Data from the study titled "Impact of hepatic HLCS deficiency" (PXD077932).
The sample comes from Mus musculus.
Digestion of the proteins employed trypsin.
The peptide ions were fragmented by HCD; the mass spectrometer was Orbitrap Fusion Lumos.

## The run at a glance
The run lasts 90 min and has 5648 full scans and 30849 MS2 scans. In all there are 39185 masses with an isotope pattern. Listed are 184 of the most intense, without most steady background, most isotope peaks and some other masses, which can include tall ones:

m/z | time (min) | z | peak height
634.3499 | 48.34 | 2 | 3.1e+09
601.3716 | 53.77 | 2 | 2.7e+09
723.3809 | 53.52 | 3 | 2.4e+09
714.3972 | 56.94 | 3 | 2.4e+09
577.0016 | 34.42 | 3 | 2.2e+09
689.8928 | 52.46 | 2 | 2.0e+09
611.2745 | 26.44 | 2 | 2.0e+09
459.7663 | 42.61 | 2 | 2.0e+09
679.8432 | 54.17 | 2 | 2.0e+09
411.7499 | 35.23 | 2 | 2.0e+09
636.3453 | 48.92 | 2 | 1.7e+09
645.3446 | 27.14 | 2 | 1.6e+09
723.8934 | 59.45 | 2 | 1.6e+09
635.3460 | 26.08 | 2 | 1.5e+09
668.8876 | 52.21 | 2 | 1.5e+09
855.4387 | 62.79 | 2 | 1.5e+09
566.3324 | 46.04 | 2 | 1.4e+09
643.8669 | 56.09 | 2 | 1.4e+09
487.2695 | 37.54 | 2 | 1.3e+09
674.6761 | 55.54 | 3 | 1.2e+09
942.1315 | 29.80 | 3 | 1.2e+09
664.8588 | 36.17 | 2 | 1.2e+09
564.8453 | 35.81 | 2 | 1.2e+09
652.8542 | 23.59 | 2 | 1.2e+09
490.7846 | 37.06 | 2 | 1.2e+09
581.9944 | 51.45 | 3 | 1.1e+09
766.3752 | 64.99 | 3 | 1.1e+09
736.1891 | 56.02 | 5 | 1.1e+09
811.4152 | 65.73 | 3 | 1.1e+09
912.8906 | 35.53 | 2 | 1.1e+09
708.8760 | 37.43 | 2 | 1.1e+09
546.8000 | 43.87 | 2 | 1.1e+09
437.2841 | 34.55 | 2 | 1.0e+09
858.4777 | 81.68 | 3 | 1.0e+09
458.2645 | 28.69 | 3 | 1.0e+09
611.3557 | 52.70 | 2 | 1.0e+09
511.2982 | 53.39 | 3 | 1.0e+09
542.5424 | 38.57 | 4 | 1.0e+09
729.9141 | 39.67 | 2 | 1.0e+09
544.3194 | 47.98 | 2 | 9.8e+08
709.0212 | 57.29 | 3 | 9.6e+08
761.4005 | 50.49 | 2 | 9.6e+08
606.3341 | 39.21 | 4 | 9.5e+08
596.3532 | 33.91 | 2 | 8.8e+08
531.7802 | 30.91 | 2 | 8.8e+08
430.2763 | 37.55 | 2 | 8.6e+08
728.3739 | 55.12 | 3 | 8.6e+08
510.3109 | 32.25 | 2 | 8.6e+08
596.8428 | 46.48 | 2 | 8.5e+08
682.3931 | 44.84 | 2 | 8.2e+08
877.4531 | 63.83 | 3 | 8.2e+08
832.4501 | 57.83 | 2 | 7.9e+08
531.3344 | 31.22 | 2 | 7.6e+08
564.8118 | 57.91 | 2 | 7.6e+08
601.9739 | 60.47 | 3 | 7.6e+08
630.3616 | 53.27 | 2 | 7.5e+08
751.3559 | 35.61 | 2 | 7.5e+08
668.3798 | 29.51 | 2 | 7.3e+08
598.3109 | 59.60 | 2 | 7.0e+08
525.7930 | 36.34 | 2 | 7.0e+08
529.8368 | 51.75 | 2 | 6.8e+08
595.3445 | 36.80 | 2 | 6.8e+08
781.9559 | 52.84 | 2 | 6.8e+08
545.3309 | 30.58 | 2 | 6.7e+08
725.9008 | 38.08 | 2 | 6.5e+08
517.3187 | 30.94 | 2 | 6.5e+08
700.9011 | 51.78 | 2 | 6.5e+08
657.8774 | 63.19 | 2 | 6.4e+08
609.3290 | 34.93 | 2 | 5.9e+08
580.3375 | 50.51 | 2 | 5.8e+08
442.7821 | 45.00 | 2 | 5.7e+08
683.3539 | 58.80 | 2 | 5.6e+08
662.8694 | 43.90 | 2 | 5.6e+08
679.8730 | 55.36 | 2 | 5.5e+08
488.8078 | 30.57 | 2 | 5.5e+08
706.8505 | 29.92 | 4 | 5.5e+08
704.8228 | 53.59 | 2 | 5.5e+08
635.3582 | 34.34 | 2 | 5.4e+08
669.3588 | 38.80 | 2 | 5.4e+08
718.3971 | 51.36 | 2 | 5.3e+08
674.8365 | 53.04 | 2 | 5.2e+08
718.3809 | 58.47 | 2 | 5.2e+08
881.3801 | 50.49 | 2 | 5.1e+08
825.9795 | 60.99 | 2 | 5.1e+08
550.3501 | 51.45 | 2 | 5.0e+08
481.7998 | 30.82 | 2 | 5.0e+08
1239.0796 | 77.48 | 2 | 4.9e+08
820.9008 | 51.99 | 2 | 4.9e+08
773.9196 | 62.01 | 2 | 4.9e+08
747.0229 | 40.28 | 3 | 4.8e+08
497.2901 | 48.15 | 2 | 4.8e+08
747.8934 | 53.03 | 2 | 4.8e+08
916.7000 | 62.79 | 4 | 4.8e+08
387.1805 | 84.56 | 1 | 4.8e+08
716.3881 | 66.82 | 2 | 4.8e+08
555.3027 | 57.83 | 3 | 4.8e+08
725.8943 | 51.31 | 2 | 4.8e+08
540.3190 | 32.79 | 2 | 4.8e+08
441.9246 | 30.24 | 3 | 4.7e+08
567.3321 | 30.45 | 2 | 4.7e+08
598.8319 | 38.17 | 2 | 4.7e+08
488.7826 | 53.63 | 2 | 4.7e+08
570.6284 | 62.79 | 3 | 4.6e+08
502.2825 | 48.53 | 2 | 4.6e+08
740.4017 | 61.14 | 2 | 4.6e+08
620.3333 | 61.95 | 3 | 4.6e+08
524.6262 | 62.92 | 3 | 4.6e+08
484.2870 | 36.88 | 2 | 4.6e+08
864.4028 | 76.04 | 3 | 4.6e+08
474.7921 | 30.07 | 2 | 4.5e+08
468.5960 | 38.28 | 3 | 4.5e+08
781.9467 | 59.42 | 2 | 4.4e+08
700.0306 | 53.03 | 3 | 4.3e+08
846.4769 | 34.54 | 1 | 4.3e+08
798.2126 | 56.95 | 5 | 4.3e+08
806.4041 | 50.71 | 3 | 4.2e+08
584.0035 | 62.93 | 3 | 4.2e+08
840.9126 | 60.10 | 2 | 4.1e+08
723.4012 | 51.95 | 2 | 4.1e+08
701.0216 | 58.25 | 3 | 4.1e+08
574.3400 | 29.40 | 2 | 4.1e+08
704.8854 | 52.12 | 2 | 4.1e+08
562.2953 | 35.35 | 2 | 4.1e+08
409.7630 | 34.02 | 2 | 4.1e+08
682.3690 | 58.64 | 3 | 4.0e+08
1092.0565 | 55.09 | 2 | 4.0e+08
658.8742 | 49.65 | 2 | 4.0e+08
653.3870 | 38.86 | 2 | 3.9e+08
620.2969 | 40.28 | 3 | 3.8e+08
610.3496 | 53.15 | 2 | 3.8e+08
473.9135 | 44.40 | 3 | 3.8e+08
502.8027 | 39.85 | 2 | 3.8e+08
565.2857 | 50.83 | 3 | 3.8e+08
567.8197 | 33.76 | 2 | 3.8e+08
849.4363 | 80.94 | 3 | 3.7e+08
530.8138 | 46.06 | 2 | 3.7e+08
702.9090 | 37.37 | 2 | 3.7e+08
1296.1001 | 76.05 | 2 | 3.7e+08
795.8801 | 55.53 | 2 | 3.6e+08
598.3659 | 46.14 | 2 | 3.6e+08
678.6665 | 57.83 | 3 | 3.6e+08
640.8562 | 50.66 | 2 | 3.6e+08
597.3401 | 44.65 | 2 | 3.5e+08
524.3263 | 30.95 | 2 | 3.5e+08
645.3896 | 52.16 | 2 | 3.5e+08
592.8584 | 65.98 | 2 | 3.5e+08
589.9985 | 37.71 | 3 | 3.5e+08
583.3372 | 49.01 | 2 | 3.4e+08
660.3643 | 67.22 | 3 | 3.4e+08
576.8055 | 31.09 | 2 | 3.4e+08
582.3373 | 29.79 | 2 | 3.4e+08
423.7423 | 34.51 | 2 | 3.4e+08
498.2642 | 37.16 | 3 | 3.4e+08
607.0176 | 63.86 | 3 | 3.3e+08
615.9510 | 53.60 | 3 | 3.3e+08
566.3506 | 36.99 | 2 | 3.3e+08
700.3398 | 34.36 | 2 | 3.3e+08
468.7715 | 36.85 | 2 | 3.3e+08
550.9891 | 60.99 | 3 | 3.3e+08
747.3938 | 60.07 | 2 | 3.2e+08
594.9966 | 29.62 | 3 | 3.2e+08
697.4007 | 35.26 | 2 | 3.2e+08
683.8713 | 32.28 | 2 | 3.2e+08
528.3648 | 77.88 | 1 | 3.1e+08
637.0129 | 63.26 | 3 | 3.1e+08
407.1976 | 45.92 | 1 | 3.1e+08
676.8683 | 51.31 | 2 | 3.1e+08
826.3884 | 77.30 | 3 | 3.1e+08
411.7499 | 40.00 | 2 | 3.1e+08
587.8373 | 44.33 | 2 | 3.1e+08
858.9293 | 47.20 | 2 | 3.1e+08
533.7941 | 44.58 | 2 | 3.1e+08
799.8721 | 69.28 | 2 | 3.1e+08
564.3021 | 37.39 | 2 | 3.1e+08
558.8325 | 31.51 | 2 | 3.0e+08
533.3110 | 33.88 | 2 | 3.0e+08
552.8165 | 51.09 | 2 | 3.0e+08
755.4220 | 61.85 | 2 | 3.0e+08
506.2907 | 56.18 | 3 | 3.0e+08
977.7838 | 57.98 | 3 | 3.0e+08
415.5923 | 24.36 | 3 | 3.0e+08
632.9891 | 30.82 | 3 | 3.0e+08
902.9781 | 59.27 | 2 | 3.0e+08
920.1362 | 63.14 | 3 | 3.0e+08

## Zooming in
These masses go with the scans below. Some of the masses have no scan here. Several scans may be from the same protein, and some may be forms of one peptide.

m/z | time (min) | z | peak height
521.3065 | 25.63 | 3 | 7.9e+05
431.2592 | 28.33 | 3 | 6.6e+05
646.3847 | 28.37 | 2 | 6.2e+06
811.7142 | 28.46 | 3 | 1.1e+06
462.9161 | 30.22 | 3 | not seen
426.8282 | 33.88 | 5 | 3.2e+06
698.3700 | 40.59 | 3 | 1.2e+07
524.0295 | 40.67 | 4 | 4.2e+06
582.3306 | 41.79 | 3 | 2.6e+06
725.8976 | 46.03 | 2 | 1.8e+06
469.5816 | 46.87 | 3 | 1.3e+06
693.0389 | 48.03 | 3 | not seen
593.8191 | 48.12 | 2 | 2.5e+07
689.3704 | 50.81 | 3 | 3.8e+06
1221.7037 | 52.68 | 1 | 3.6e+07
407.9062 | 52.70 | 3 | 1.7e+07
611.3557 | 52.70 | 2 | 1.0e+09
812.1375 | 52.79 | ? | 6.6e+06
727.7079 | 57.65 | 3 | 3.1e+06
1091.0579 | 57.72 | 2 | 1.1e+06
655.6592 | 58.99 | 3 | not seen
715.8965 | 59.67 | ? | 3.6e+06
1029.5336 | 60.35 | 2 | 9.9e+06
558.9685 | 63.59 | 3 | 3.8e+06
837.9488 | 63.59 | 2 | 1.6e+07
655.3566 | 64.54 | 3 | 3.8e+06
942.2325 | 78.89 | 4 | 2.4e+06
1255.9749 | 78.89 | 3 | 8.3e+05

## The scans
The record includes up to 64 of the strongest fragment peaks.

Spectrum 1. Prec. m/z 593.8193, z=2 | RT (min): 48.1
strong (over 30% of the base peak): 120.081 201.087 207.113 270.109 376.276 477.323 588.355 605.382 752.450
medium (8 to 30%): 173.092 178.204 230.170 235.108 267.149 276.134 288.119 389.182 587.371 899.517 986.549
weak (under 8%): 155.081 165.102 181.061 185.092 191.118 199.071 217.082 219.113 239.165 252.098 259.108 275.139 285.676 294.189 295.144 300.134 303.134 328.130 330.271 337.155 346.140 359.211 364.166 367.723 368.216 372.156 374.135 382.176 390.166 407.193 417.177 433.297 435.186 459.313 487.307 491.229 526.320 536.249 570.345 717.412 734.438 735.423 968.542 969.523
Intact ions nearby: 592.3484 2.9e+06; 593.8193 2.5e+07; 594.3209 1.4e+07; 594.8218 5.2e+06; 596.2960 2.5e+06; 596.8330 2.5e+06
Putative IDs: {"AESFFQTK[+229.1629]": "almost certain, 99%"}
Assignments: {"y1": 376.28, "y2": 477.32, "y3": 605.38, "y4": 752.45, "y5": 899.52, "y6": 986.55, "b2": 201.09, "b3": 288.12, "b4": 435.19, "y2-H2O": 459.31, "y3-H2O": 587.37, "y3-NH3": 588.36, "y4-H2O": 734.44, "y4-NH3": 735.42, "y4-H2O²⁺": 367.72, "y4-NH3²⁺": 368.22, "y6-H2O": 968.54, "y6-NH3": 969.52, "b3-H2O": 270.11, "b4-H2O": 417.18, "a2": 173.09, "a4": 407.19, "int. ES-H2O": 199.07, "int. SF-CO": 207.11, "int. ES": 217.08, "int. SF": 235.11, "int. FF-CO": 267.15, "int. FQ": 276.13, "int. FF": 295.14, "int. SFF-H2O": 364.17, "int. SFF": 382.18, "immonium F": 120.08, "intact tag": 230.17}

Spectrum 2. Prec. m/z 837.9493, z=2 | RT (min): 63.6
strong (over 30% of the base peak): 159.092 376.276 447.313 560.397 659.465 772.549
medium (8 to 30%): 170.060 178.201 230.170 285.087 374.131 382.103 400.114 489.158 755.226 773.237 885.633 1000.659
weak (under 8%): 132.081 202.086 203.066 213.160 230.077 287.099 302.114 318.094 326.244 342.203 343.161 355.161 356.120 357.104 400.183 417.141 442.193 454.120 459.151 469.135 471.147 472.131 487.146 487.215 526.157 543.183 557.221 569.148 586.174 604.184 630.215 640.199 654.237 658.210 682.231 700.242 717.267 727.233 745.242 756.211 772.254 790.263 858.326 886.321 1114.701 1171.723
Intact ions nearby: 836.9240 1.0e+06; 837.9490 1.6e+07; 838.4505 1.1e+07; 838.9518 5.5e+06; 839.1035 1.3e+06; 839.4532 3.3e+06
Putative IDs: {"WDDSGNDIIVLAK[+229.1629]": "almost certain, 99%"}
Assignments: {"y1": 376.28, "y2": 447.31, "y3": 560.40, "y4": 659.47, "y5": 772.55, "y6": 885.63, "y7": 1000.66, "y8": 1114.70, "y9": 1171.72, "b2": 302.11, "b3": 417.14, "b7": 790.26, "b5-H2O": 543.18, "b6-NH3": 658.21, "b7-H2O": 772.25, "b7-NH3": 773.24, "b8-NH3": 886.32, "int. DS": 203.07, "int. IV": 213.16, "int. ND": 230.08, "int. GND": 287.10, "int. DDS": 318.09, "int. IIV": 326.24, "int. DII": 342.20, "int. NDI": 343.16, "int. DSGN": 374.13, "int. GNDI": 400.18, "immonium W": 159.09, "intact tag": 230.17}

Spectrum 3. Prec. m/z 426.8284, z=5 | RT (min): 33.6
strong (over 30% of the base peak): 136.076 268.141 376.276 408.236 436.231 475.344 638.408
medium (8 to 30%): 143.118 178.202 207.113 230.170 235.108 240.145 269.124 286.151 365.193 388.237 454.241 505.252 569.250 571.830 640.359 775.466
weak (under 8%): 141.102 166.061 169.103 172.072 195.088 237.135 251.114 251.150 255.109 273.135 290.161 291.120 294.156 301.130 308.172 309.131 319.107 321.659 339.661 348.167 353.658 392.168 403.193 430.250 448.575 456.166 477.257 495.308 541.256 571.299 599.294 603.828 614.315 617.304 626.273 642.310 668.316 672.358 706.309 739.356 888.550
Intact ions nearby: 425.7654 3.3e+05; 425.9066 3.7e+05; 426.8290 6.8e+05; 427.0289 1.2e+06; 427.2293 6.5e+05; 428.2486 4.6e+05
Putative IDs: {"ERPAYAVHGNM[+15.9949]LHYVK[+229.1629]": "almost certain, 99%"}
Assignments: {"y1": 376.28, "y2": 475.34, "y3": 638.41, "y4": 775.47, "y4²⁺": 388.24, "y5": 888.55, "y8²⁺": 603.83, "y9²⁺": 672.36, "y9³⁺": 448.58, "b2": 286.15, "b4": 454.24, "b5": 617.30, "y8-CH4SO²⁺": 571.83, "y9-CH4SO²⁺": 640.36, "b2-H2O": 268.14, "b2-NH3": 269.12, "b3-H2O": 365.19, "b4-H2O": 436.23, "b5-H2O": 599.29, "int. GN": 172.07, "int. HG": 195.09, "int. AY-CO": 207.11, "int. AY": 235.11, "int. VH": 237.14, "int. LH": 251.15, "int. HY-CO": 273.14, "int. VHG": 294.16, "int. HY": 301.13, "int. AVH": 308.17, "int. HGN": 309.13, "int. GNM[+15.9949]": 319.11, "int. HGNM[+15.9949]": 456.17, "immonium Y": 136.08, "intact tag": 230.17}

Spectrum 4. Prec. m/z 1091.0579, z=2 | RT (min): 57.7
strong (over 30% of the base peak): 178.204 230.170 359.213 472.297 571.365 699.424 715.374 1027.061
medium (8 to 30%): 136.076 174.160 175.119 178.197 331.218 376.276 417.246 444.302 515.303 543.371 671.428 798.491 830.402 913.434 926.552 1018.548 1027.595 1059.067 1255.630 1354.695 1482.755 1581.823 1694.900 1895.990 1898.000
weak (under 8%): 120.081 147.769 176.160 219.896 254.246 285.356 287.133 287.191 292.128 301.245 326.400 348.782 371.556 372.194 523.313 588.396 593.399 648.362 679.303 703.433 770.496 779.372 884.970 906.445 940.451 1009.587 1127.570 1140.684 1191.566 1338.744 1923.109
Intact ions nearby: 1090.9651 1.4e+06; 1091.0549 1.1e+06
Putative IDs: {"[+229.1629]-ELVQVQTLM[+15.9949]DNM[+15.9949]TLER": "almost certain, 99%"}
Assignments: {"y1": 175.12, "y3": 417.25, "y6": 779.37, "b1": 359.21, "b2": 472.30, "b3": 571.37, "b4": 699.42, "b5": 798.49, "b6": 926.55, "b7": 1027.60, "b8": 1140.68, "y2-NH3": 287.13, "y6-CH4SO": 715.37, "y7-CH4SO": 830.40, "y10-CH4SO": 1191.57, "b7-H2O": 1009.59, "b10-CH4SO": 1338.74, "a1": 331.22, "a2": 444.30, "a3": 543.37, "a4": 671.43, "a5": 770.50, "intact tag": 230.17}

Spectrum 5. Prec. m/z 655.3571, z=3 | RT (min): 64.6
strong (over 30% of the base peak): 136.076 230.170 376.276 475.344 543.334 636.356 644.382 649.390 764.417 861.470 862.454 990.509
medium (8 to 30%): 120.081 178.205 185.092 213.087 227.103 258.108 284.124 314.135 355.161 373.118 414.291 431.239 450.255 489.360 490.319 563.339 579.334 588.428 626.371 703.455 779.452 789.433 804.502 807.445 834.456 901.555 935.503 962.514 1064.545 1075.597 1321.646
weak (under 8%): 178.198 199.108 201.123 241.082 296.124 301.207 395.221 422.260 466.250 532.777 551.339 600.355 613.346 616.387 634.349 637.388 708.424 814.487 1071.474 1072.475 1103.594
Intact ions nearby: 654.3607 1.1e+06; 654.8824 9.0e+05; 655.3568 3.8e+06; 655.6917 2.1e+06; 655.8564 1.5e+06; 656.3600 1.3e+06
Putative IDs: unknown

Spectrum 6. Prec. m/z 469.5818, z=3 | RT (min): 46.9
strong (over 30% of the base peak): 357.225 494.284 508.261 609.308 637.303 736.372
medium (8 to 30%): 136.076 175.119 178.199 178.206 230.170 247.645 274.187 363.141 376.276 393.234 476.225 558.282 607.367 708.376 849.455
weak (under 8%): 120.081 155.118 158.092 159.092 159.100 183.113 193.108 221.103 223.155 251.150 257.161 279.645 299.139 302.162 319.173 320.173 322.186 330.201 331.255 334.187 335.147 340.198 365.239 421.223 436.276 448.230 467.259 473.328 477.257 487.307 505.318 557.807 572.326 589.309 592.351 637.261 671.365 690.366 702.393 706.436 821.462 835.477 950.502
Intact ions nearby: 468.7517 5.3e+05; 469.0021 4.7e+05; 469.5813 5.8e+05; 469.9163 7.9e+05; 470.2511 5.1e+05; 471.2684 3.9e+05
Putative IDs: {"[+229.1629]-YDEVLHM[+15.9949]VR": "almost certain, 99%"}
Assignments: {"y1": 175.12, "y2": 274.19, "y3": 421.22, "y4": 558.28, "y4²⁺": 279.65, "y5": 671.37, "b1": 393.23, "b2": 508.26, "b3": 637.30, "b4": 736.37, "b5": 849.46, "y1-NH3": 158.09, "y2-NH3": 257.16, "y3-CH4SO": 357.23, "y4-CH4SO": 494.28, "y4-CH4SO²⁺": 247.65, "y5-CH4SO": 607.37, "y6-CH4SO": 706.44, "y7-CH4SO": 835.48, "y8-CH4SO": 950.50, "a1": 365.24, "a3": 609.31, "a4": 708.38, "a5": 821.46, "int. LH-CO": 223.16, "int. LH": 251.15, "immonium Y": 136.08, "intact tag": 230.17}

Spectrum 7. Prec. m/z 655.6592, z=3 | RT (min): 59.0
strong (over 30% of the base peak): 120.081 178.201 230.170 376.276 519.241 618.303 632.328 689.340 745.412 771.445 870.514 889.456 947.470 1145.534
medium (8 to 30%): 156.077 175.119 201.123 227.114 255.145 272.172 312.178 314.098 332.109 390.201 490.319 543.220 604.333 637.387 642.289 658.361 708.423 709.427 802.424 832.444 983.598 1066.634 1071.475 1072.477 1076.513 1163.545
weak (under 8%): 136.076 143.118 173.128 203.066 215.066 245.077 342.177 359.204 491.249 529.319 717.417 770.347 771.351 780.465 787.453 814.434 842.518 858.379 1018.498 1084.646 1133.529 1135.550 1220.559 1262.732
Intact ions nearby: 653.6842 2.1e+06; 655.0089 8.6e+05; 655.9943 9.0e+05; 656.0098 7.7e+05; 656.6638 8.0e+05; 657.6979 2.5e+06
Putative IDs: {"[+229.1629]-C[+57.0215]ELLSDESLAVC[+57.0215]SPR": "almost certain, 99%"}
Assignments: {"y1": 175.12, "y2": 272.17, "y3": 359.20, "y5": 618.30, "y6": 689.34, "y7": 802.42, "y8": 889.46, "y9": 1018.50, "y10": 1133.53, "y11": 1220.56, "b1": 390.20, "b2": 519.24, "b3": 632.33, "b4": 745.41, "b5": 832.44, "b6": 947.47, "b7": 1076.51, "b8": 1163.55, "y2-NH3": 255.15, "y3-NH3": 342.18, "b5-H2O": 814.43, "b8-H2O": 1145.53, "a2": 491.25, "a3": 604.33, "a4": 717.42, "a8": 1135.55, "int. LS-CO": 173.13, "int. LS": 201.12, "int. SD": 203.07, "int. DE": 245.08, "int. SDE-H2O": 314.10, "int. SDE": 332.11, "intact tag": 230.17}

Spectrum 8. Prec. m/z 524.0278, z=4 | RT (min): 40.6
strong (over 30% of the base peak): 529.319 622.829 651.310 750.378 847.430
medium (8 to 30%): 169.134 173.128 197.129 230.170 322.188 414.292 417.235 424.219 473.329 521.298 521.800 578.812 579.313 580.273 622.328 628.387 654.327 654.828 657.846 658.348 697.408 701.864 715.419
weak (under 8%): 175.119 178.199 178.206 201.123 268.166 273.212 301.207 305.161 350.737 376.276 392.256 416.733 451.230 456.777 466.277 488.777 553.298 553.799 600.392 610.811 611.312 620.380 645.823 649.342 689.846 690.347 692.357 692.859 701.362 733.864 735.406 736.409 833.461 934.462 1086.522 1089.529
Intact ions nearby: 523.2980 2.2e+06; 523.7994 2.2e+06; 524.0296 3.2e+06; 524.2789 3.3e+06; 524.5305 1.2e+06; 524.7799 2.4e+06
Putative IDs: {"[+229.1629]-ALDVSASDEEM[+15.9949]ARPK[+229.1629]": "almost certain, 99%"}
Assignments: {"y1": 376.28, "y2": 473.33, "y4²⁺": 350.74, "y6²⁺": 488.78, "y7²⁺": 553.30, "y8²⁺": 610.81, "y9²⁺": 654.33, "y10²⁺": 689.85, "b1": 301.21, "b2": 414.29, "b3": 529.32, "b4": 628.39, "b5": 715.42, "y6-CH4SO²⁺": 456.78, "y7-CH4SO²⁺": 521.30, "y8-CH4SO²⁺": 578.81, "y9-CH4SO²⁺": 622.33, "y10-CH4SO²⁺": 657.85, "b5-H2O": 697.41, "a1": 273.21, "a4": 600.39, "intact tag": 230.17, "y7-CH4SO²⁺ isotope": 521.80, "y7²⁺ isotope": 553.80, "y8-CH4SO²⁺ isotope": 579.31, "y8²⁺ isotope": 611.31, "y9-CH4SO²⁺ isotope": 622.83, "y9²⁺ isotope": 654.83, "y10-CH4SO²⁺ isotope": 658.35, "y10²⁺ isotope": 690.35}

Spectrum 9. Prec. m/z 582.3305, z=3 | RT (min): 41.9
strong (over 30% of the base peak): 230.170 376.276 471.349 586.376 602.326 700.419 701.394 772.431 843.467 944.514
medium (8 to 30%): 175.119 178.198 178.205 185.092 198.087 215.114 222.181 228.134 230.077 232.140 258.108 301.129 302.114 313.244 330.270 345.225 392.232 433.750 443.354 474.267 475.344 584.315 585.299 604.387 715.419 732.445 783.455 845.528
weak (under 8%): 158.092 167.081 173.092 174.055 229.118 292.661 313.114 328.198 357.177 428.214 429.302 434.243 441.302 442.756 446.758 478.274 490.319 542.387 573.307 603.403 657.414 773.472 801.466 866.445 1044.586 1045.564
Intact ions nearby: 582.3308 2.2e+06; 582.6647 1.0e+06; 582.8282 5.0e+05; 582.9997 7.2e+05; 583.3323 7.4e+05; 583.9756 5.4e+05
Putative IDs: {"K[+229.1629]LDNTTAAVQELGR": "highly likely, 95%"}
Assignments: {"y1": 175.12, "y2": 232.14, "y3": 345.23, "y4": 474.27, "y5": 602.33, "y6": 701.39, "y7": 772.43, "y8": 843.47, "y9": 944.51, "y10": 1045.56, "b2": 471.35, "b3": 586.38, "b4": 700.42, "b5": 801.47, "b8": 1044.59, "y1-NH3": 158.09, "y2-NH3": 215.11, "y3-NH3": 328.20, "y5-H2O": 584.32, "y5-NH3": 585.30, "y5-H2O²⁺": 292.66, "b5-H2O": 783.46, "b5-H2O²⁺": 392.23, "b6-H2O²⁺": 442.76, "b7-H2O²⁺": 478.27, "a1": 330.27, "a2": 443.35, "a5": 773.47, "int. TA": 173.09, "int. VQ": 228.13, "int. LD": 229.12, "int. DN": 230.08, "int. QE": 258.11, "int. VQE": 357.18, "int. AVQE": 428.21, "intact tag": 230.17}

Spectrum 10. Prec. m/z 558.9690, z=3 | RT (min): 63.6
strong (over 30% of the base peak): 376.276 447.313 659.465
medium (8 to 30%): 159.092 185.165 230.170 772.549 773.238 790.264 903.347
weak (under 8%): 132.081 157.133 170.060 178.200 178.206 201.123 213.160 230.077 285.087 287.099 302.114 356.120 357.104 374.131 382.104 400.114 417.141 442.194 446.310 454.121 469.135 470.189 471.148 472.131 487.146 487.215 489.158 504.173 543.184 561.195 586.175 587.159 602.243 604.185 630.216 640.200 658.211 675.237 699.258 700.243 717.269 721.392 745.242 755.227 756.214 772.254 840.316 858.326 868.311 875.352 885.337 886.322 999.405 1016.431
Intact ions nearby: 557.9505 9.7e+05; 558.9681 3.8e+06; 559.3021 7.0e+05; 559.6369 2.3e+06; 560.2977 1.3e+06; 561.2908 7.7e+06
Same neutral mass as scan 2, at another charge and at about the same time. Recurring here: that scan's b2, b3, b7, y1, y2, y4 and y5.
Putative IDs: {"WDDSGNDIIVLAK[+229.1629]": "almost certain, 99%"}
Assignments: {"y1": 376.28, "y2": 447.31, "y4": 659.47, "y5": 772.55, "b2": 302.11, "b3": 417.14, "b4": 504.17, "b5": 561.20, "b6": 675.24, "b7": 790.26, "b8": 903.35, "b9": 1016.43, "b5-H2O": 543.18, "b6-NH3": 658.21, "b7-H2O": 772.25, "b7-NH3": 773.24, "b8-H2O": 885.34, "b8-NH3": 886.32, "b9-NH3": 999.41, "a8": 875.35, "int. IV-CO": 185.17, "int. IV": 213.16, "int. ND": 230.08, "int. GND": 287.10, "int. DSGN": 374.13, "immonium W": 159.09, "intact tag": 230.17}

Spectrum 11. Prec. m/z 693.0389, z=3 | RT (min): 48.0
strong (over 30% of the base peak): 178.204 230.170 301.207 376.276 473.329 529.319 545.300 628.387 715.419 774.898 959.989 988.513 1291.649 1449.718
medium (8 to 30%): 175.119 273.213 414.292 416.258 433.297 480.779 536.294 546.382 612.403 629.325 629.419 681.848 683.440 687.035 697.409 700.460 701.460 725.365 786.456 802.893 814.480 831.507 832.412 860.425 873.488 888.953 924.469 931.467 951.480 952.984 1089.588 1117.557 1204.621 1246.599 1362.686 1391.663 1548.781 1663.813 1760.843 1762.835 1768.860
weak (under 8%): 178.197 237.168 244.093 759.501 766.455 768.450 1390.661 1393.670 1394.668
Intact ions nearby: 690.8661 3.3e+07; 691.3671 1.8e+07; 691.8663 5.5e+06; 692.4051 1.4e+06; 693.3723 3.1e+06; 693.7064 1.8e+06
Against scan 8, the neutral mass is about 15.99 Da lighter. The peaks in common include that scan's b1, b2, b3, b4, b5, y1 and y2. Shifted by that mass, divided by the ion's charge: scan 8's y6²⁺ to 480.78, y7²⁺ to 545.30, y10²⁺ to 681.85.
Putative IDs: {"[+229.1629]-ALDVSASDEEMARPK[+229.1629]": "almost certain, 99%"}
Assignments: {"y1": 376.28, "y2": 473.33, "y2²⁺": 237.17, "y4": 700.46, "y5": 831.51, "y5²⁺": 416.26, "y6²⁺": 480.78, "y7": 1089.59, "y7²⁺": 545.30, "y8": 1204.62, "y9": 1291.65, "y10": 1362.69, "y10²⁺": 681.85, "y11": 1449.72, "y11²⁺": 725.37, "y12": 1548.78, "y12²⁺": 774.90, "y13": 1663.81, "y13²⁺": 832.41, "y14²⁺": 888.95, "b1": 301.21, "b2": 414.29, "b3": 529.32, "b4": 628.39, "b5": 715.42, "b6": 786.46, "b7": 873.49, "b8": 988.51, "b9": 1117.56, "b10": 1246.60, "b13²⁺": 802.89, "y3-NH3": 612.40, "y4-NH3": 683.44, "y5-NH3": 814.48, "y7-H2O²⁺": 536.29, "b5-H2O": 697.41, "b6-H2O": 768.45, "a1": 273.21, "precursor-H2O³⁺": 687.04, "intact tag": 230.17}

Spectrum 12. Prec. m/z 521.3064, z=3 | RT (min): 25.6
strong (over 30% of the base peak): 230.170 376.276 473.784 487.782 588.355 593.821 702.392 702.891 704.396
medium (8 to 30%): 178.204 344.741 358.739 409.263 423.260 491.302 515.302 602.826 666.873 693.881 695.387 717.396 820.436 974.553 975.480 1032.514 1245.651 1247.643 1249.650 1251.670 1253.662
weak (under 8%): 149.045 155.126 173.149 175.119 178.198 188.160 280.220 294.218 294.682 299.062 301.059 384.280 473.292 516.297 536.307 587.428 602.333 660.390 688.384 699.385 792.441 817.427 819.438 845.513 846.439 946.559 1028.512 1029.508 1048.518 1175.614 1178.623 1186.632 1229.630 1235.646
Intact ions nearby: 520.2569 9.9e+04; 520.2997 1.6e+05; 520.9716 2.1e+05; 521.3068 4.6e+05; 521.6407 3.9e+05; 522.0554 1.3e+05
Putative IDs: {"[+229.1629]-K[+229.1629]EEEPDK[+229.1629]": "almost certain, 99%"}
Assignments: {"y1": 376.28, "y2": 491.30, "y3": 588.36, "y3²⁺": 294.68, "y4": 717.40, "y5": 846.44, "y6": 975.48, "b1": 587.43, "b1²⁺": 294.22, "b2²⁺": 358.74, "b3": 845.51, "b3²⁺": 423.26, "b4": 974.55, "b4²⁺": 487.78, "b5²⁺": 536.31, "b6": 1186.63, "b6²⁺": 593.82, "y2-H2O": 473.29, "y4-H2O": 699.39, "a4": 946.56, "precursor-H2O³⁺": 515.30, "intact tag": 230.17}

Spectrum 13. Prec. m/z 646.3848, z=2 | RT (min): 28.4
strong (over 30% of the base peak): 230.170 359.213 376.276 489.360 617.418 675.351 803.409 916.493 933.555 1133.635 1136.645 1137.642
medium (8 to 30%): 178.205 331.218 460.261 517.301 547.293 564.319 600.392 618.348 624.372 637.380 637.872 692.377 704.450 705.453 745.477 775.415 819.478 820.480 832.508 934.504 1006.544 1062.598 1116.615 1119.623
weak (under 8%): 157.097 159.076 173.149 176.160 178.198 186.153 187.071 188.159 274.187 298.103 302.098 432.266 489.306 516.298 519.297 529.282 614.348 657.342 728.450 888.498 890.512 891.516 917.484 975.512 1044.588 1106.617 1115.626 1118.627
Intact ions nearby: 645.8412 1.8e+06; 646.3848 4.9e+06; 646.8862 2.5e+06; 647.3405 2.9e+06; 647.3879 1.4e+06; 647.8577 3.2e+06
Putative IDs: {"[+229.1629]-ETSQQLK[+229.1629]": "almost certain, 98%"}
Assignments: {"y1": 376.28, "y2": 489.36, "y3": 617.42, "y4": 745.48, "y5": 832.51, "y6": 933.56, "b1": 359.21, "b2": 460.26, "b3": 547.29, "b4": 675.35, "b5": 803.41, "b6": 916.49, "y3-NH3": 600.39, "y4-NH3": 728.45, "b3-H2O": 529.28, "b4-H2O": 657.34, "a1": 331.22, "a2": 432.27, "a3": 519.30, "a5": 775.42, "a6": 888.50, "precursor-H2O²⁺": 637.38, "precursor-NH3²⁺": 637.87, "intact tag": 230.17}

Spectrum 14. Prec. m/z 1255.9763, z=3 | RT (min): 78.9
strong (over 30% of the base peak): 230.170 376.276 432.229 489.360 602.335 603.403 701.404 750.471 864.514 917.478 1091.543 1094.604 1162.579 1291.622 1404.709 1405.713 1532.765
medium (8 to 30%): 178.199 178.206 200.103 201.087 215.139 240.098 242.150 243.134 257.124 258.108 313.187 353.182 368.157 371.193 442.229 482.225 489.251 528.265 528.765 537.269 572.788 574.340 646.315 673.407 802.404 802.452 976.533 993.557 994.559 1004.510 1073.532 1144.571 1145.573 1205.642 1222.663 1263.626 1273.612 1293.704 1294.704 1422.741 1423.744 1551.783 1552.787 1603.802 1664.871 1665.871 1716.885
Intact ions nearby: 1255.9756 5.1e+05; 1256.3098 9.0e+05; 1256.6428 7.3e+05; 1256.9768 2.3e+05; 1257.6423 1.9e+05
Putative IDs: {"[+229.1629]-SDGLVTDSSAELQALEQQLEEAQTENFNIK[+229.1629]": "almost certain, 99%"}
Assignments: {"y1": 376.28, "y2": 489.36, "y3": 603.40, "y4": 750.47, "y5": 864.51, "y6": 993.56, "y7": 1094.60, "y8": 1222.66, "y9": 1293.70, "y10": 1422.74, "y11": 1551.78, "y12": 1664.87, "b2": 432.23, "b3": 489.25, "b4": 602.34, "b5": 701.40, "b6": 802.45, "b7": 917.48, "b8": 1004.51, "b9": 1091.54, "b10": 1162.58, "b11": 1291.62, "b12": 1404.71, "b13": 1532.77, "b14": 1603.80, "b15": 1716.89, "y6-NH3": 976.53, "y8-NH3": 1205.64, "y10-NH3": 1405.71, "b9-H2O": 1073.53, "b10-H2O": 1144.57, "b11-H2O": 1273.61, "a4": 574.34, "a5": 673.41, "a11": 1263.63, "int. QA": 200.10, "int. AE": 201.09, "int. EL-CO": 215.14, "int. EQ-H2O": 240.10, "int. LQ": 242.15, "int. EL": 243.13, "int. QQ": 257.12, "int. EQ": 258.11, "int. LQA": 313.19, "int. ELQ-H2O": 353.18, "int. ELQ": 371.19, "int. AELQ": 442.23, "intact tag": 230.17, "b10-H2O isotope": 1145.57, "y9 isotope": 1294.70, "y10 isotope": 1423.74, "y11 isotope": 1552.79, "y12 isotope": 1665.87}

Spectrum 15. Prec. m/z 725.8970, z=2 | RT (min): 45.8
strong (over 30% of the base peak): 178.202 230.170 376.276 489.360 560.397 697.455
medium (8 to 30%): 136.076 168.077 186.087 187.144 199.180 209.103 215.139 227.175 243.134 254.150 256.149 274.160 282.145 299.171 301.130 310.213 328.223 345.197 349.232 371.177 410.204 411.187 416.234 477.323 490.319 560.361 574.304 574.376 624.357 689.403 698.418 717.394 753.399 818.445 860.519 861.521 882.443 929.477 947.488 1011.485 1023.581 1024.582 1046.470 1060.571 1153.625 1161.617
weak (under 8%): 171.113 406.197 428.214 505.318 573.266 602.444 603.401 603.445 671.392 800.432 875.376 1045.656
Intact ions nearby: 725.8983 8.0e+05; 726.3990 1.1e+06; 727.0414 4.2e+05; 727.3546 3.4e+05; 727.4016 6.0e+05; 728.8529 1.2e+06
Putative IDs: {"QGLEYYHALK[+229.1629]": "almost certain, 99%"}
Assignments: {"y1": 376.28, "y2": 489.36, "y3": 560.40, "y4": 697.46, "y5": 860.52, "y6": 1023.58, "b2": 186.09, "b3": 299.17, "b4": 428.21, "y8-H2O²⁺": 624.36, "b2-H2O": 168.08, "b3-NH3": 282.15, "b4-H2O": 410.20, "b4-NH3": 411.19, "b5-H2O": 573.27, "int. GL": 171.11, "int. HA": 209.10, "int. LE-CO": 215.14, "int. LE": 243.13, "int. YH": 301.13, "int. LEY": 406.20, "immonium Y": 136.08, "intact tag": 230.17}

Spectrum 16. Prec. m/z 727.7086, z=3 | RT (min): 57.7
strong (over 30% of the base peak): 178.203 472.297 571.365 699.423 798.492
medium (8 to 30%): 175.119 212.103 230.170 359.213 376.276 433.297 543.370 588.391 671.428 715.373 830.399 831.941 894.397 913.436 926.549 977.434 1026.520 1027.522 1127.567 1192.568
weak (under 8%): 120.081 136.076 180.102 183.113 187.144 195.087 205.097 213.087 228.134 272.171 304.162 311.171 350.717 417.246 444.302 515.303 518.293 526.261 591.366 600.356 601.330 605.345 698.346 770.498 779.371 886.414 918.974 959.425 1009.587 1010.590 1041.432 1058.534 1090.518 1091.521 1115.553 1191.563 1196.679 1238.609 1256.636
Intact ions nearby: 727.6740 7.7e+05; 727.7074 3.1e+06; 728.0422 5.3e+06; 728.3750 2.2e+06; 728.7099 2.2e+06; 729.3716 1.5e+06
Same neutral mass as scan 4, at another charge and at about the same time. Recurring here: that scan's b2, b3, b4, b5, b6, y1, y3 and y6.
Putative IDs: {"[+229.1629]-ELVQVQTLM[+15.9949]DNM[+15.9949]TLER": "almost certain, 99%"}
Assignments: {"y1": 175.12, "y2": 304.16, "y3": 417.25, "y4": 518.29, "y6": 779.37, "y7": 894.40, "y8": 1041.43, "b1": 359.21, "b2": 472.30, "b3": 571.37, "b4": 699.42, "b5": 798.49, "b6": 926.55, "y5-CH4SO": 601.33, "y6-CH4SO": 715.37, "y7-CH4SO": 830.40, "y8-CH4SO": 977.43, "y9-CH4SO": 1090.52, "y10-CH4SO": 1191.56, "b7-H2O": 1009.59, "a2": 444.30, "a3": 543.37, "a4": 671.43, "a5": 770.50, "int. VQ": 228.13, "intact tag": 230.17, "b7-H2O isotope": 1010.59, "y9-CH4SO isotope": 1091.52, "y10-CH4SO isotope": 1192.57}

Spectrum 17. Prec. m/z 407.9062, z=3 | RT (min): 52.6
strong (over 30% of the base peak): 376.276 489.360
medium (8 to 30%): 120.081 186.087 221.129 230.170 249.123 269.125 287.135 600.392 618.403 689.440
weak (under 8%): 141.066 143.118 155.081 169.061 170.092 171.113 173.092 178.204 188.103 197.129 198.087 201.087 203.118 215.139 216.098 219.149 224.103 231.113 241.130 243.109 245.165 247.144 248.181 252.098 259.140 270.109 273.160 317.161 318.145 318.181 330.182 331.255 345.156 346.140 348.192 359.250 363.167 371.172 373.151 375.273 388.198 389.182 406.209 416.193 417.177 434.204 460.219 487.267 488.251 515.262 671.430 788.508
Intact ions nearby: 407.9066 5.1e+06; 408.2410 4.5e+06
Putative IDs: {"ANTFVAELK[+229.1629]": "almost certain, 99%"}
Assignments: {"y1": 376.28, "y2": 489.36, "y3": 618.40, "y4": 689.44, "y5": 788.51, "b2": 186.09, "b3": 287.14, "b4": 434.20, "y1-NH3": 359.25, "y3-H2O": 600.39, "y4-H2O": 671.43, "b2-NH3": 169.06, "b3-H2O": 269.13, "b3-NH3": 270.11, "b4-H2O": 416.19, "b4-NH3": 417.18, "b5-H2O": 515.26, "a3": 259.14, "a4": 406.21, "int. VA-CO": 143.12, "int. VA": 171.11, "int. AE-CO": 173.09, "int. NT-CO": 188.10, "int. NT-H2O": 198.09, "int. AE": 201.09, "int. NT": 216.10, "int. FV-CO": 219.15, "int. TF-CO": 221.13, "int. TF-H2O": 231.11, "int. FV": 247.14, "int. TF": 249.12, "int. FVA": 318.18, "int. TFV-H2O": 330.18, "int. NTF-H2O": 345.16, "int. TFV": 348.19, "int. NTF": 363.17, "immonium F": 120.08, "intact tag": 230.17}

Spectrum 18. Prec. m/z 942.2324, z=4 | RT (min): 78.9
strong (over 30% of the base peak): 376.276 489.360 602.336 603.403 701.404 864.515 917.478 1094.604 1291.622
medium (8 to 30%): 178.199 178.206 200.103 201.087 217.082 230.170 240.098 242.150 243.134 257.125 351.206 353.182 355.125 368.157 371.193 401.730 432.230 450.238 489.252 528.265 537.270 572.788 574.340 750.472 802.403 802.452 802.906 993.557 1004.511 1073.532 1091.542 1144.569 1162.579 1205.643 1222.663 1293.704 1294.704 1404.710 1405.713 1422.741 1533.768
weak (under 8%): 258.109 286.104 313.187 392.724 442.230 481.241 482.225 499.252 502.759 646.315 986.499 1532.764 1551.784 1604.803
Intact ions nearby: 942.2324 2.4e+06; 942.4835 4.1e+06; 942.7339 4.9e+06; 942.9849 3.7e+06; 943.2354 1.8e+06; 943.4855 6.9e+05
Same neutral mass as scan 14, at another charge and at about the same time. The peaks in common include scan 14's y4, y5, y6, y7, y8, y9, y10 and y11.
Putative IDs: {"[+229.1629]-SDGLVTDSSAELQALEQQLEEAQTENFNIK[+229.1629]": "almost certain, 99%"}
Assignments: {"y1": 376.28, "y2": 489.36, "y3": 603.40, "y4": 750.47, "y5": 864.52, "y6": 993.56, "y7": 1094.60, "y8": 1222.66, "y9": 1293.70, "y10": 1422.74, "y11": 1551.78, "b2": 432.23, "b3": 489.25, "b4": 602.34, "b5": 701.40, "b6": 802.45, "b7": 917.48, "b8": 1004.51, "b9": 1091.54, "b10": 1162.58, "b11": 1291.62, "b12": 1404.71, "b13": 1532.76, "y8-NH3": 1205.64, "y10-NH3": 1405.71, "y11-H2O": 1533.77, "b8-H2O": 986.50, "b9-H2O": 1073.53, "b10-H2O": 1144.57, "a4": 574.34, "int. QA": 200.10, "int. AE": 201.09, "int. TD": 217.08, "int. EQ-H2O": 240.10, "int. LQ": 242.15, "int. EL": 243.13, "int. QQ": 257.13, "int. EQ": 258.11, "int. LQA": 313.19, "int. ELQ-H2O": 353.18, "int. ELQ": 371.19, "int. AELQ": 442.23, "int. LEQQ": 499.25, "intact tag": 230.17, "y9 isotope": 1294.70}

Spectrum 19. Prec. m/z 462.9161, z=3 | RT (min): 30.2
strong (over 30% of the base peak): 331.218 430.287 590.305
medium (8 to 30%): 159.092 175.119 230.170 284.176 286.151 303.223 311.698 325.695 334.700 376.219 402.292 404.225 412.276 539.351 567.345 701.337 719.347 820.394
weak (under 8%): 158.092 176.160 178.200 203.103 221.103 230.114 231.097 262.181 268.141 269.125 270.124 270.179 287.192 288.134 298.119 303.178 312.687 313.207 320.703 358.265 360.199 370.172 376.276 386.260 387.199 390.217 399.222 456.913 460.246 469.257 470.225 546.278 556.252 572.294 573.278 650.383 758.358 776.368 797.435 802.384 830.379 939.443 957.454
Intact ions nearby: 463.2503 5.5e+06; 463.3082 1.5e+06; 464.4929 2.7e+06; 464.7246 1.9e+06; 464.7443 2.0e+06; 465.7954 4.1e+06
Putative IDs: {"[+229.1629]-TVHTEWTQR": "almost certain, 99%"}
Assignments: {"y1": 175.12, "y2": 303.18, "y3": 404.23, "y4": 590.31, "y5": 719.35, "y6": 820.39, "y7": 957.45, "b1": 331.22, "b2": 430.29, "b3": 567.35, "b3²⁺": 284.18, "b4²⁺": 334.70, "b5": 797.44, "b5²⁺": 399.22, "y1-NH3": 158.09, "y2-NH3": 286.15, "y3-NH3": 387.20, "y4-H2O": 572.29, "y4-NH3": 573.28, "y5-H2O": 701.34, "y6-H2O": 802.38, "y7-H2O": 939.44, "y7-H2O²⁺": 470.23, "b2-H2O": 412.28, "b4-H2O": 650.38, "b4-H2O²⁺": 325.70, "b5-H2O²⁺": 390.22, "a1": 303.22, "a2": 402.29, "a3": 539.35, "precursor-H2O³⁺": 456.91, "int. TE-CO": 203.10, "int. TQ": 230.11, "int. TE": 231.10, "int. WT-H2O": 270.12, "int. WT": 288.13, "immonium W": 159.09, "intact tag": 230.17}

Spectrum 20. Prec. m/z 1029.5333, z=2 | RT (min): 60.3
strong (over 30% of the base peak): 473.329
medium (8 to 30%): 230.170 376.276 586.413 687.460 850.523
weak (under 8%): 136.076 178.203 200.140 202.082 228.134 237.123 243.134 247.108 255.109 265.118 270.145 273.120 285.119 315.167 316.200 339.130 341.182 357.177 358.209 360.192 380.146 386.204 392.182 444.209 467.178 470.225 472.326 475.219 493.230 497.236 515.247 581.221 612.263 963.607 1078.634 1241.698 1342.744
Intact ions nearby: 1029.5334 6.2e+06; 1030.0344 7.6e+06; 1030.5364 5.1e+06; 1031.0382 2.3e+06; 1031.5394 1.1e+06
Putative IDs: {"ASNLENSTYDLYTIPK[+229.1629]": "almost certain, 99%"}
Assignments: {"y1": 376.28, "y2": 473.33, "y3": 586.41, "y4": 687.46, "y5": 850.52, "y6": 963.61, "y7": 1078.63, "y8": 1241.70, "y9": 1342.74, "b3": 273.12, "b4": 386.20, "b5": 515.25, "b3-H2O": 255.11, "b5-H2O": 497.24, "b6-NH3": 612.26, "a4": 358.21, "int. NL-CO": 200.14, "int. SN": 202.08, "int. NL": 228.13, "int. TY-CO": 237.12, "int. LE": 243.13, "int. TY-H2O": 247.11, "int. TY": 265.12, "int. SNL": 315.17, "int. NLE": 357.18, "int. TYD": 380.15, "int. YDL": 392.18, "int. SNLE": 444.21, "int. STYD": 467.18, "int. TYDL": 493.23, "immonium Y": 136.08, "intact tag": 230.17}

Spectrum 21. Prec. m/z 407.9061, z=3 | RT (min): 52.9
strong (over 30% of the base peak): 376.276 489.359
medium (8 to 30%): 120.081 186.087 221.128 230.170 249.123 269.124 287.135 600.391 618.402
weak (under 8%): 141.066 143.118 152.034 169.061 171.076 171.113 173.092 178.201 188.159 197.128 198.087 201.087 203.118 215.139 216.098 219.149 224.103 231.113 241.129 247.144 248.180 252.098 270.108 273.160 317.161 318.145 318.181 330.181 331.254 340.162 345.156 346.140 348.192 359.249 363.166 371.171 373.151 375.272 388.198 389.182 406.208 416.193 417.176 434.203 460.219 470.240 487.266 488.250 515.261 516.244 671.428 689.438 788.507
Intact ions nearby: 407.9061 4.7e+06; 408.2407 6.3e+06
The same precursor as scan 17 and at about the same time. Recurring here: scan 17's b2, b3, b4, y1, y2, y3, y4 and y5.
Putative IDs: {"ANTFVAELK[+229.1629]": "almost certain, 99%"}
Assignments: {"y1": 376.28, "y2": 489.36, "y3": 618.40, "y4": 689.44, "y5": 788.51, "b2": 186.09, "b3": 287.14, "b4": 434.20, "y1-NH3": 359.25, "y3-H2O": 600.39, "y4-H2O": 671.43, "b2-NH3": 169.06, "b3-H2O": 269.12, "b3-NH3": 270.11, "b4-H2O": 416.19, "b4-NH3": 417.18, "b5-H2O": 515.26, "b5-NH3": 516.24, "a4": 406.21, "int. VA-CO": 143.12, "int. VA": 171.11, "int. AE-CO": 173.09, "int. NT-H2O": 198.09, "int. AE": 201.09, "int. NT": 216.10, "int. FV-CO": 219.15, "int. TF-CO": 221.13, "int. TF-H2O": 231.11, "int. FV": 247.14, "int. TF": 249.12, "int. FVA": 318.18, "int. TFV-H2O": 330.18, "int. NTF-H2O": 345.16, "int. TFV": 348.19, "int. NTF": 363.17, "immonium F": 120.08, "intact tag": 230.17}

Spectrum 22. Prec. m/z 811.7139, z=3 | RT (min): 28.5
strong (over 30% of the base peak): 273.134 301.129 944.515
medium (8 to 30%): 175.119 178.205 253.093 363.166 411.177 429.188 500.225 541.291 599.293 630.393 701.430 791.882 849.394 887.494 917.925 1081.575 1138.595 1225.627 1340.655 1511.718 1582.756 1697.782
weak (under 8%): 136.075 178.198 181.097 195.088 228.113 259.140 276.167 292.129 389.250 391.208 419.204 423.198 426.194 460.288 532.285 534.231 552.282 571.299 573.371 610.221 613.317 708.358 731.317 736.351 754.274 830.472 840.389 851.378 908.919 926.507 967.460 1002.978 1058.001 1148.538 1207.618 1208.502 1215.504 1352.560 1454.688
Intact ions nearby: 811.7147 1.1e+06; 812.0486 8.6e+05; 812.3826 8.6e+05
Putative IDs: {"HYQAVHDAGNDSGHGGEAGLALTR": "almost certain, 99%"}
Assignments: {"y1": 175.12, "y2": 276.17, "y3": 389.25, "y4": 460.29, "y5": 573.37, "y6": 630.39, "y7": 701.43, "y8": 830.47, "y9": 887.49, "y10": 944.52, "y11": 1081.58, "y11²⁺": 541.29, "y12": 1138.60, "y13": 1225.63, "y13²⁺": 613.32, "y14": 1340.66, "y15": 1454.69, "y16": 1511.72, "y17": 1582.76, "y17²⁺": 791.88, "y18": 1697.78, "y18²⁺": 849.39, "y19²⁺": 917.93, "y20²⁺": 967.46, "y21²⁺": 1002.98, "y23²⁺": 1148.54, "b2": 301.13, "b3": 429.19, "b4": 500.23, "b5": 599.29, "b6": 736.35, "b7": 851.38, "b7²⁺": 426.19, "b11": 1208.50, "b13": 1352.56, "y2-NH3": 259.14, "y10-H2O": 926.51, "y11-H2O²⁺": 532.29, "y13-H2O": 1207.62, "y18-H2O²⁺": 840.39, "y19-H2O²⁺": 908.92, "y22-H2O²⁺": 1058.00, "b3-H2O": 411.18, "a2": 273.13, "a5": 571.30, "a6": 708.36, "int. GH": 195.09, "int. HD": 253.09, "int. YQ": 292.13, "int. YQA": 363.17, "int. AVHD": 423.20, "immonium Y": 136.08}

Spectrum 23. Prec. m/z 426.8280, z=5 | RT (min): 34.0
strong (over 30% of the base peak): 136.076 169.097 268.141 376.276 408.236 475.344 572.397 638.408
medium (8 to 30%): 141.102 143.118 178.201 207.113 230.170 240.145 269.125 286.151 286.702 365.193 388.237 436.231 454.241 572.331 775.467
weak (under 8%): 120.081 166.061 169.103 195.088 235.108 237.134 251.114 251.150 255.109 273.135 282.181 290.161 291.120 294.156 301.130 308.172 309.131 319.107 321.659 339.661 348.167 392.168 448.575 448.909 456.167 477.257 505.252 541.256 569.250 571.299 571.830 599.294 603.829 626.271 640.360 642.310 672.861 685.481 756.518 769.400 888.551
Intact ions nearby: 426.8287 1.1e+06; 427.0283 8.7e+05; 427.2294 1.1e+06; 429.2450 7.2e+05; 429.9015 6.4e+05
Same precursor as scan 3 and at about the same time. The peaks in common include scan 3's y1, y2, y3, y4, y4²⁺, y5, y8²⁺ and y9³⁺.
Putative IDs: {"ERPAYAVHGNM[+15.9949]LHYVK[+229.1629]": "almost certain, 99%"}
Assignments: {"y1": 376.28, "y2": 475.34, "y3": 638.41, "y4": 775.47, "y4²⁺": 388.24, "y5": 888.55, "y8²⁺": 603.83, "y9³⁺": 448.58, "b2": 286.15, "b4": 454.24, "y8-CH4SO²⁺": 571.83, "b2-H2O": 268.14, "b2-NH3": 269.13, "b3-H2O": 365.19, "b4-H2O": 436.23, "b5-H2O": 599.29, "b7-H2O": 769.40, "int. PA-CO": 141.10, "int. PA": 169.10, "int. HG": 195.09, "int. AY-CO": 207.11, "int. AY": 235.11, "int. VH": 237.13, "int. LH": 251.15, "int. HY-CO": 273.14, "int. VHG": 294.16, "int. HY": 301.13, "int. AVH": 308.17, "int. HGN": 309.13, "int. GNM[+15.9949]": 319.11, "int. HGNM[+15.9949]": 456.17, "immonium Y": 136.08, "intact tag": 230.17, "y9³⁺ isotope": 448.91, "y8-CH4SO²⁺ isotope": 572.33}

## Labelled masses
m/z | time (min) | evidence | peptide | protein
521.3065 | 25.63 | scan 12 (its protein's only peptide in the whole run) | [+229.1629]-K[+229.1629]EEEPDK[+229.1629] | Dhx38 (rests on one peptide)
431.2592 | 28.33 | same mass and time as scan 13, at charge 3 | [+229.1629]-ETSQQLK[+229.1629] | Eea1 (or a close relative)
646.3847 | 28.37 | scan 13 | [+229.1629]-ETSQQLK[+229.1629] | Eea1 (or a close relative)
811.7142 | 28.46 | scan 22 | HYQAVHDAGNDSGHGGEAGLALTR | Eea1
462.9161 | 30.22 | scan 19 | [+229.1629]-TVHTEWTQR | Apeh
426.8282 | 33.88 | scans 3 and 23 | ERPAYAVHGNM[+15.9949]LHYVK[+229.1629] | Copa
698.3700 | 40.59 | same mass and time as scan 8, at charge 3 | [+229.1629]-ALDVSASDEEM[+15.9949]ARPK[+229.1629] | Apeh
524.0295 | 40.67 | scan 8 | [+229.1629]-ALDVSASDEEM[+15.9949]ARPK[+229.1629] | Apeh
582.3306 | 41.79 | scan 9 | K[+229.1629]LDNTTAAVQELGR | Eea1
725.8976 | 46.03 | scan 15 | QGLEYYHALK[+229.1629] | Apeh
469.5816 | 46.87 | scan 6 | [+229.1629]-YDEVLHM[+15.9949]VR | Copa
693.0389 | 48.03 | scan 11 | [+229.1629]-ALDVSASDEEMARPK[+229.1629] | Apeh
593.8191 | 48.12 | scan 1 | AESFFQTK[+229.1629] | Apeh
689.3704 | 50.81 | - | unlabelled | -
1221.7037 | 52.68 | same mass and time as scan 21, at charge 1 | ANTFVAELK[+229.1629] | Mdh2
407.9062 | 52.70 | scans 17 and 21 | ANTFVAELK[+229.1629] | Mdh2
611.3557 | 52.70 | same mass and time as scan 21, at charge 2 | ANTFVAELK[+229.1629] | Mdh2
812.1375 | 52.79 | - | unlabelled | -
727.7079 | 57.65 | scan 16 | [+229.1629]-ELVQVQTLM[+15.9949]DNM[+15.9949]TLER | Eea1
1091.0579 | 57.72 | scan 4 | [+229.1629]-ELVQVQTLM[+15.9949]DNM[+15.9949]TLER | Eea1
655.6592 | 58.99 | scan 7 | [+229.1629]-C[+57.0215]ELLSDESLAVC[+57.0215]SPR | Apeh
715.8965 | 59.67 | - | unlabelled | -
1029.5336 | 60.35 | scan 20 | ASNLENSTYDLYTIPK[+229.1629] | Copa
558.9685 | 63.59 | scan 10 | WDDSGNDIIVLAK[+229.1629] | Ctnna1 (or a close relative)
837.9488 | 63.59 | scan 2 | WDDSGNDIIVLAK[+229.1629] | Ctnna1 (or a close relative)
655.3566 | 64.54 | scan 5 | unlabelled | -
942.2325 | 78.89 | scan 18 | [+229.1629]-SDGLVTDSSAELQALEQQLEEAQTENFNIK[+229.1629] | Eea1
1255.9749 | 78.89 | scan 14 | [+229.1629]-SDGLVTDSSAELQALEQQLEEAQTENFNIK[+229.1629] | Eea1

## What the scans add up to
- Scans 1, 7, 8, 11, 15 and 19: 5 peptides of Acylamino-acid-releasing enzyme (Apeh, Q8R146). These scans cover residues 45-53, 173-195, 292-306 and 682-691 of its 732 residues.
- Scans 3, 6, 20 and 23: 3 peptides of Coatomer subunit alpha (Copa, Q8CIE6). These scans cover residues 322-337, 383-398 and 608-616 of its 1224 residues.
- Scans 4, 9, 13, 14, 16, 18 and 22: 5 peptides of Early endosome antigen 1 (Eea1, Q8BL66). These scans cover residues 59-82, 126-155, 229-244, 924-930 and 1319-1332 of its 1411 residues. 1 of the peptides could also come from a close relative.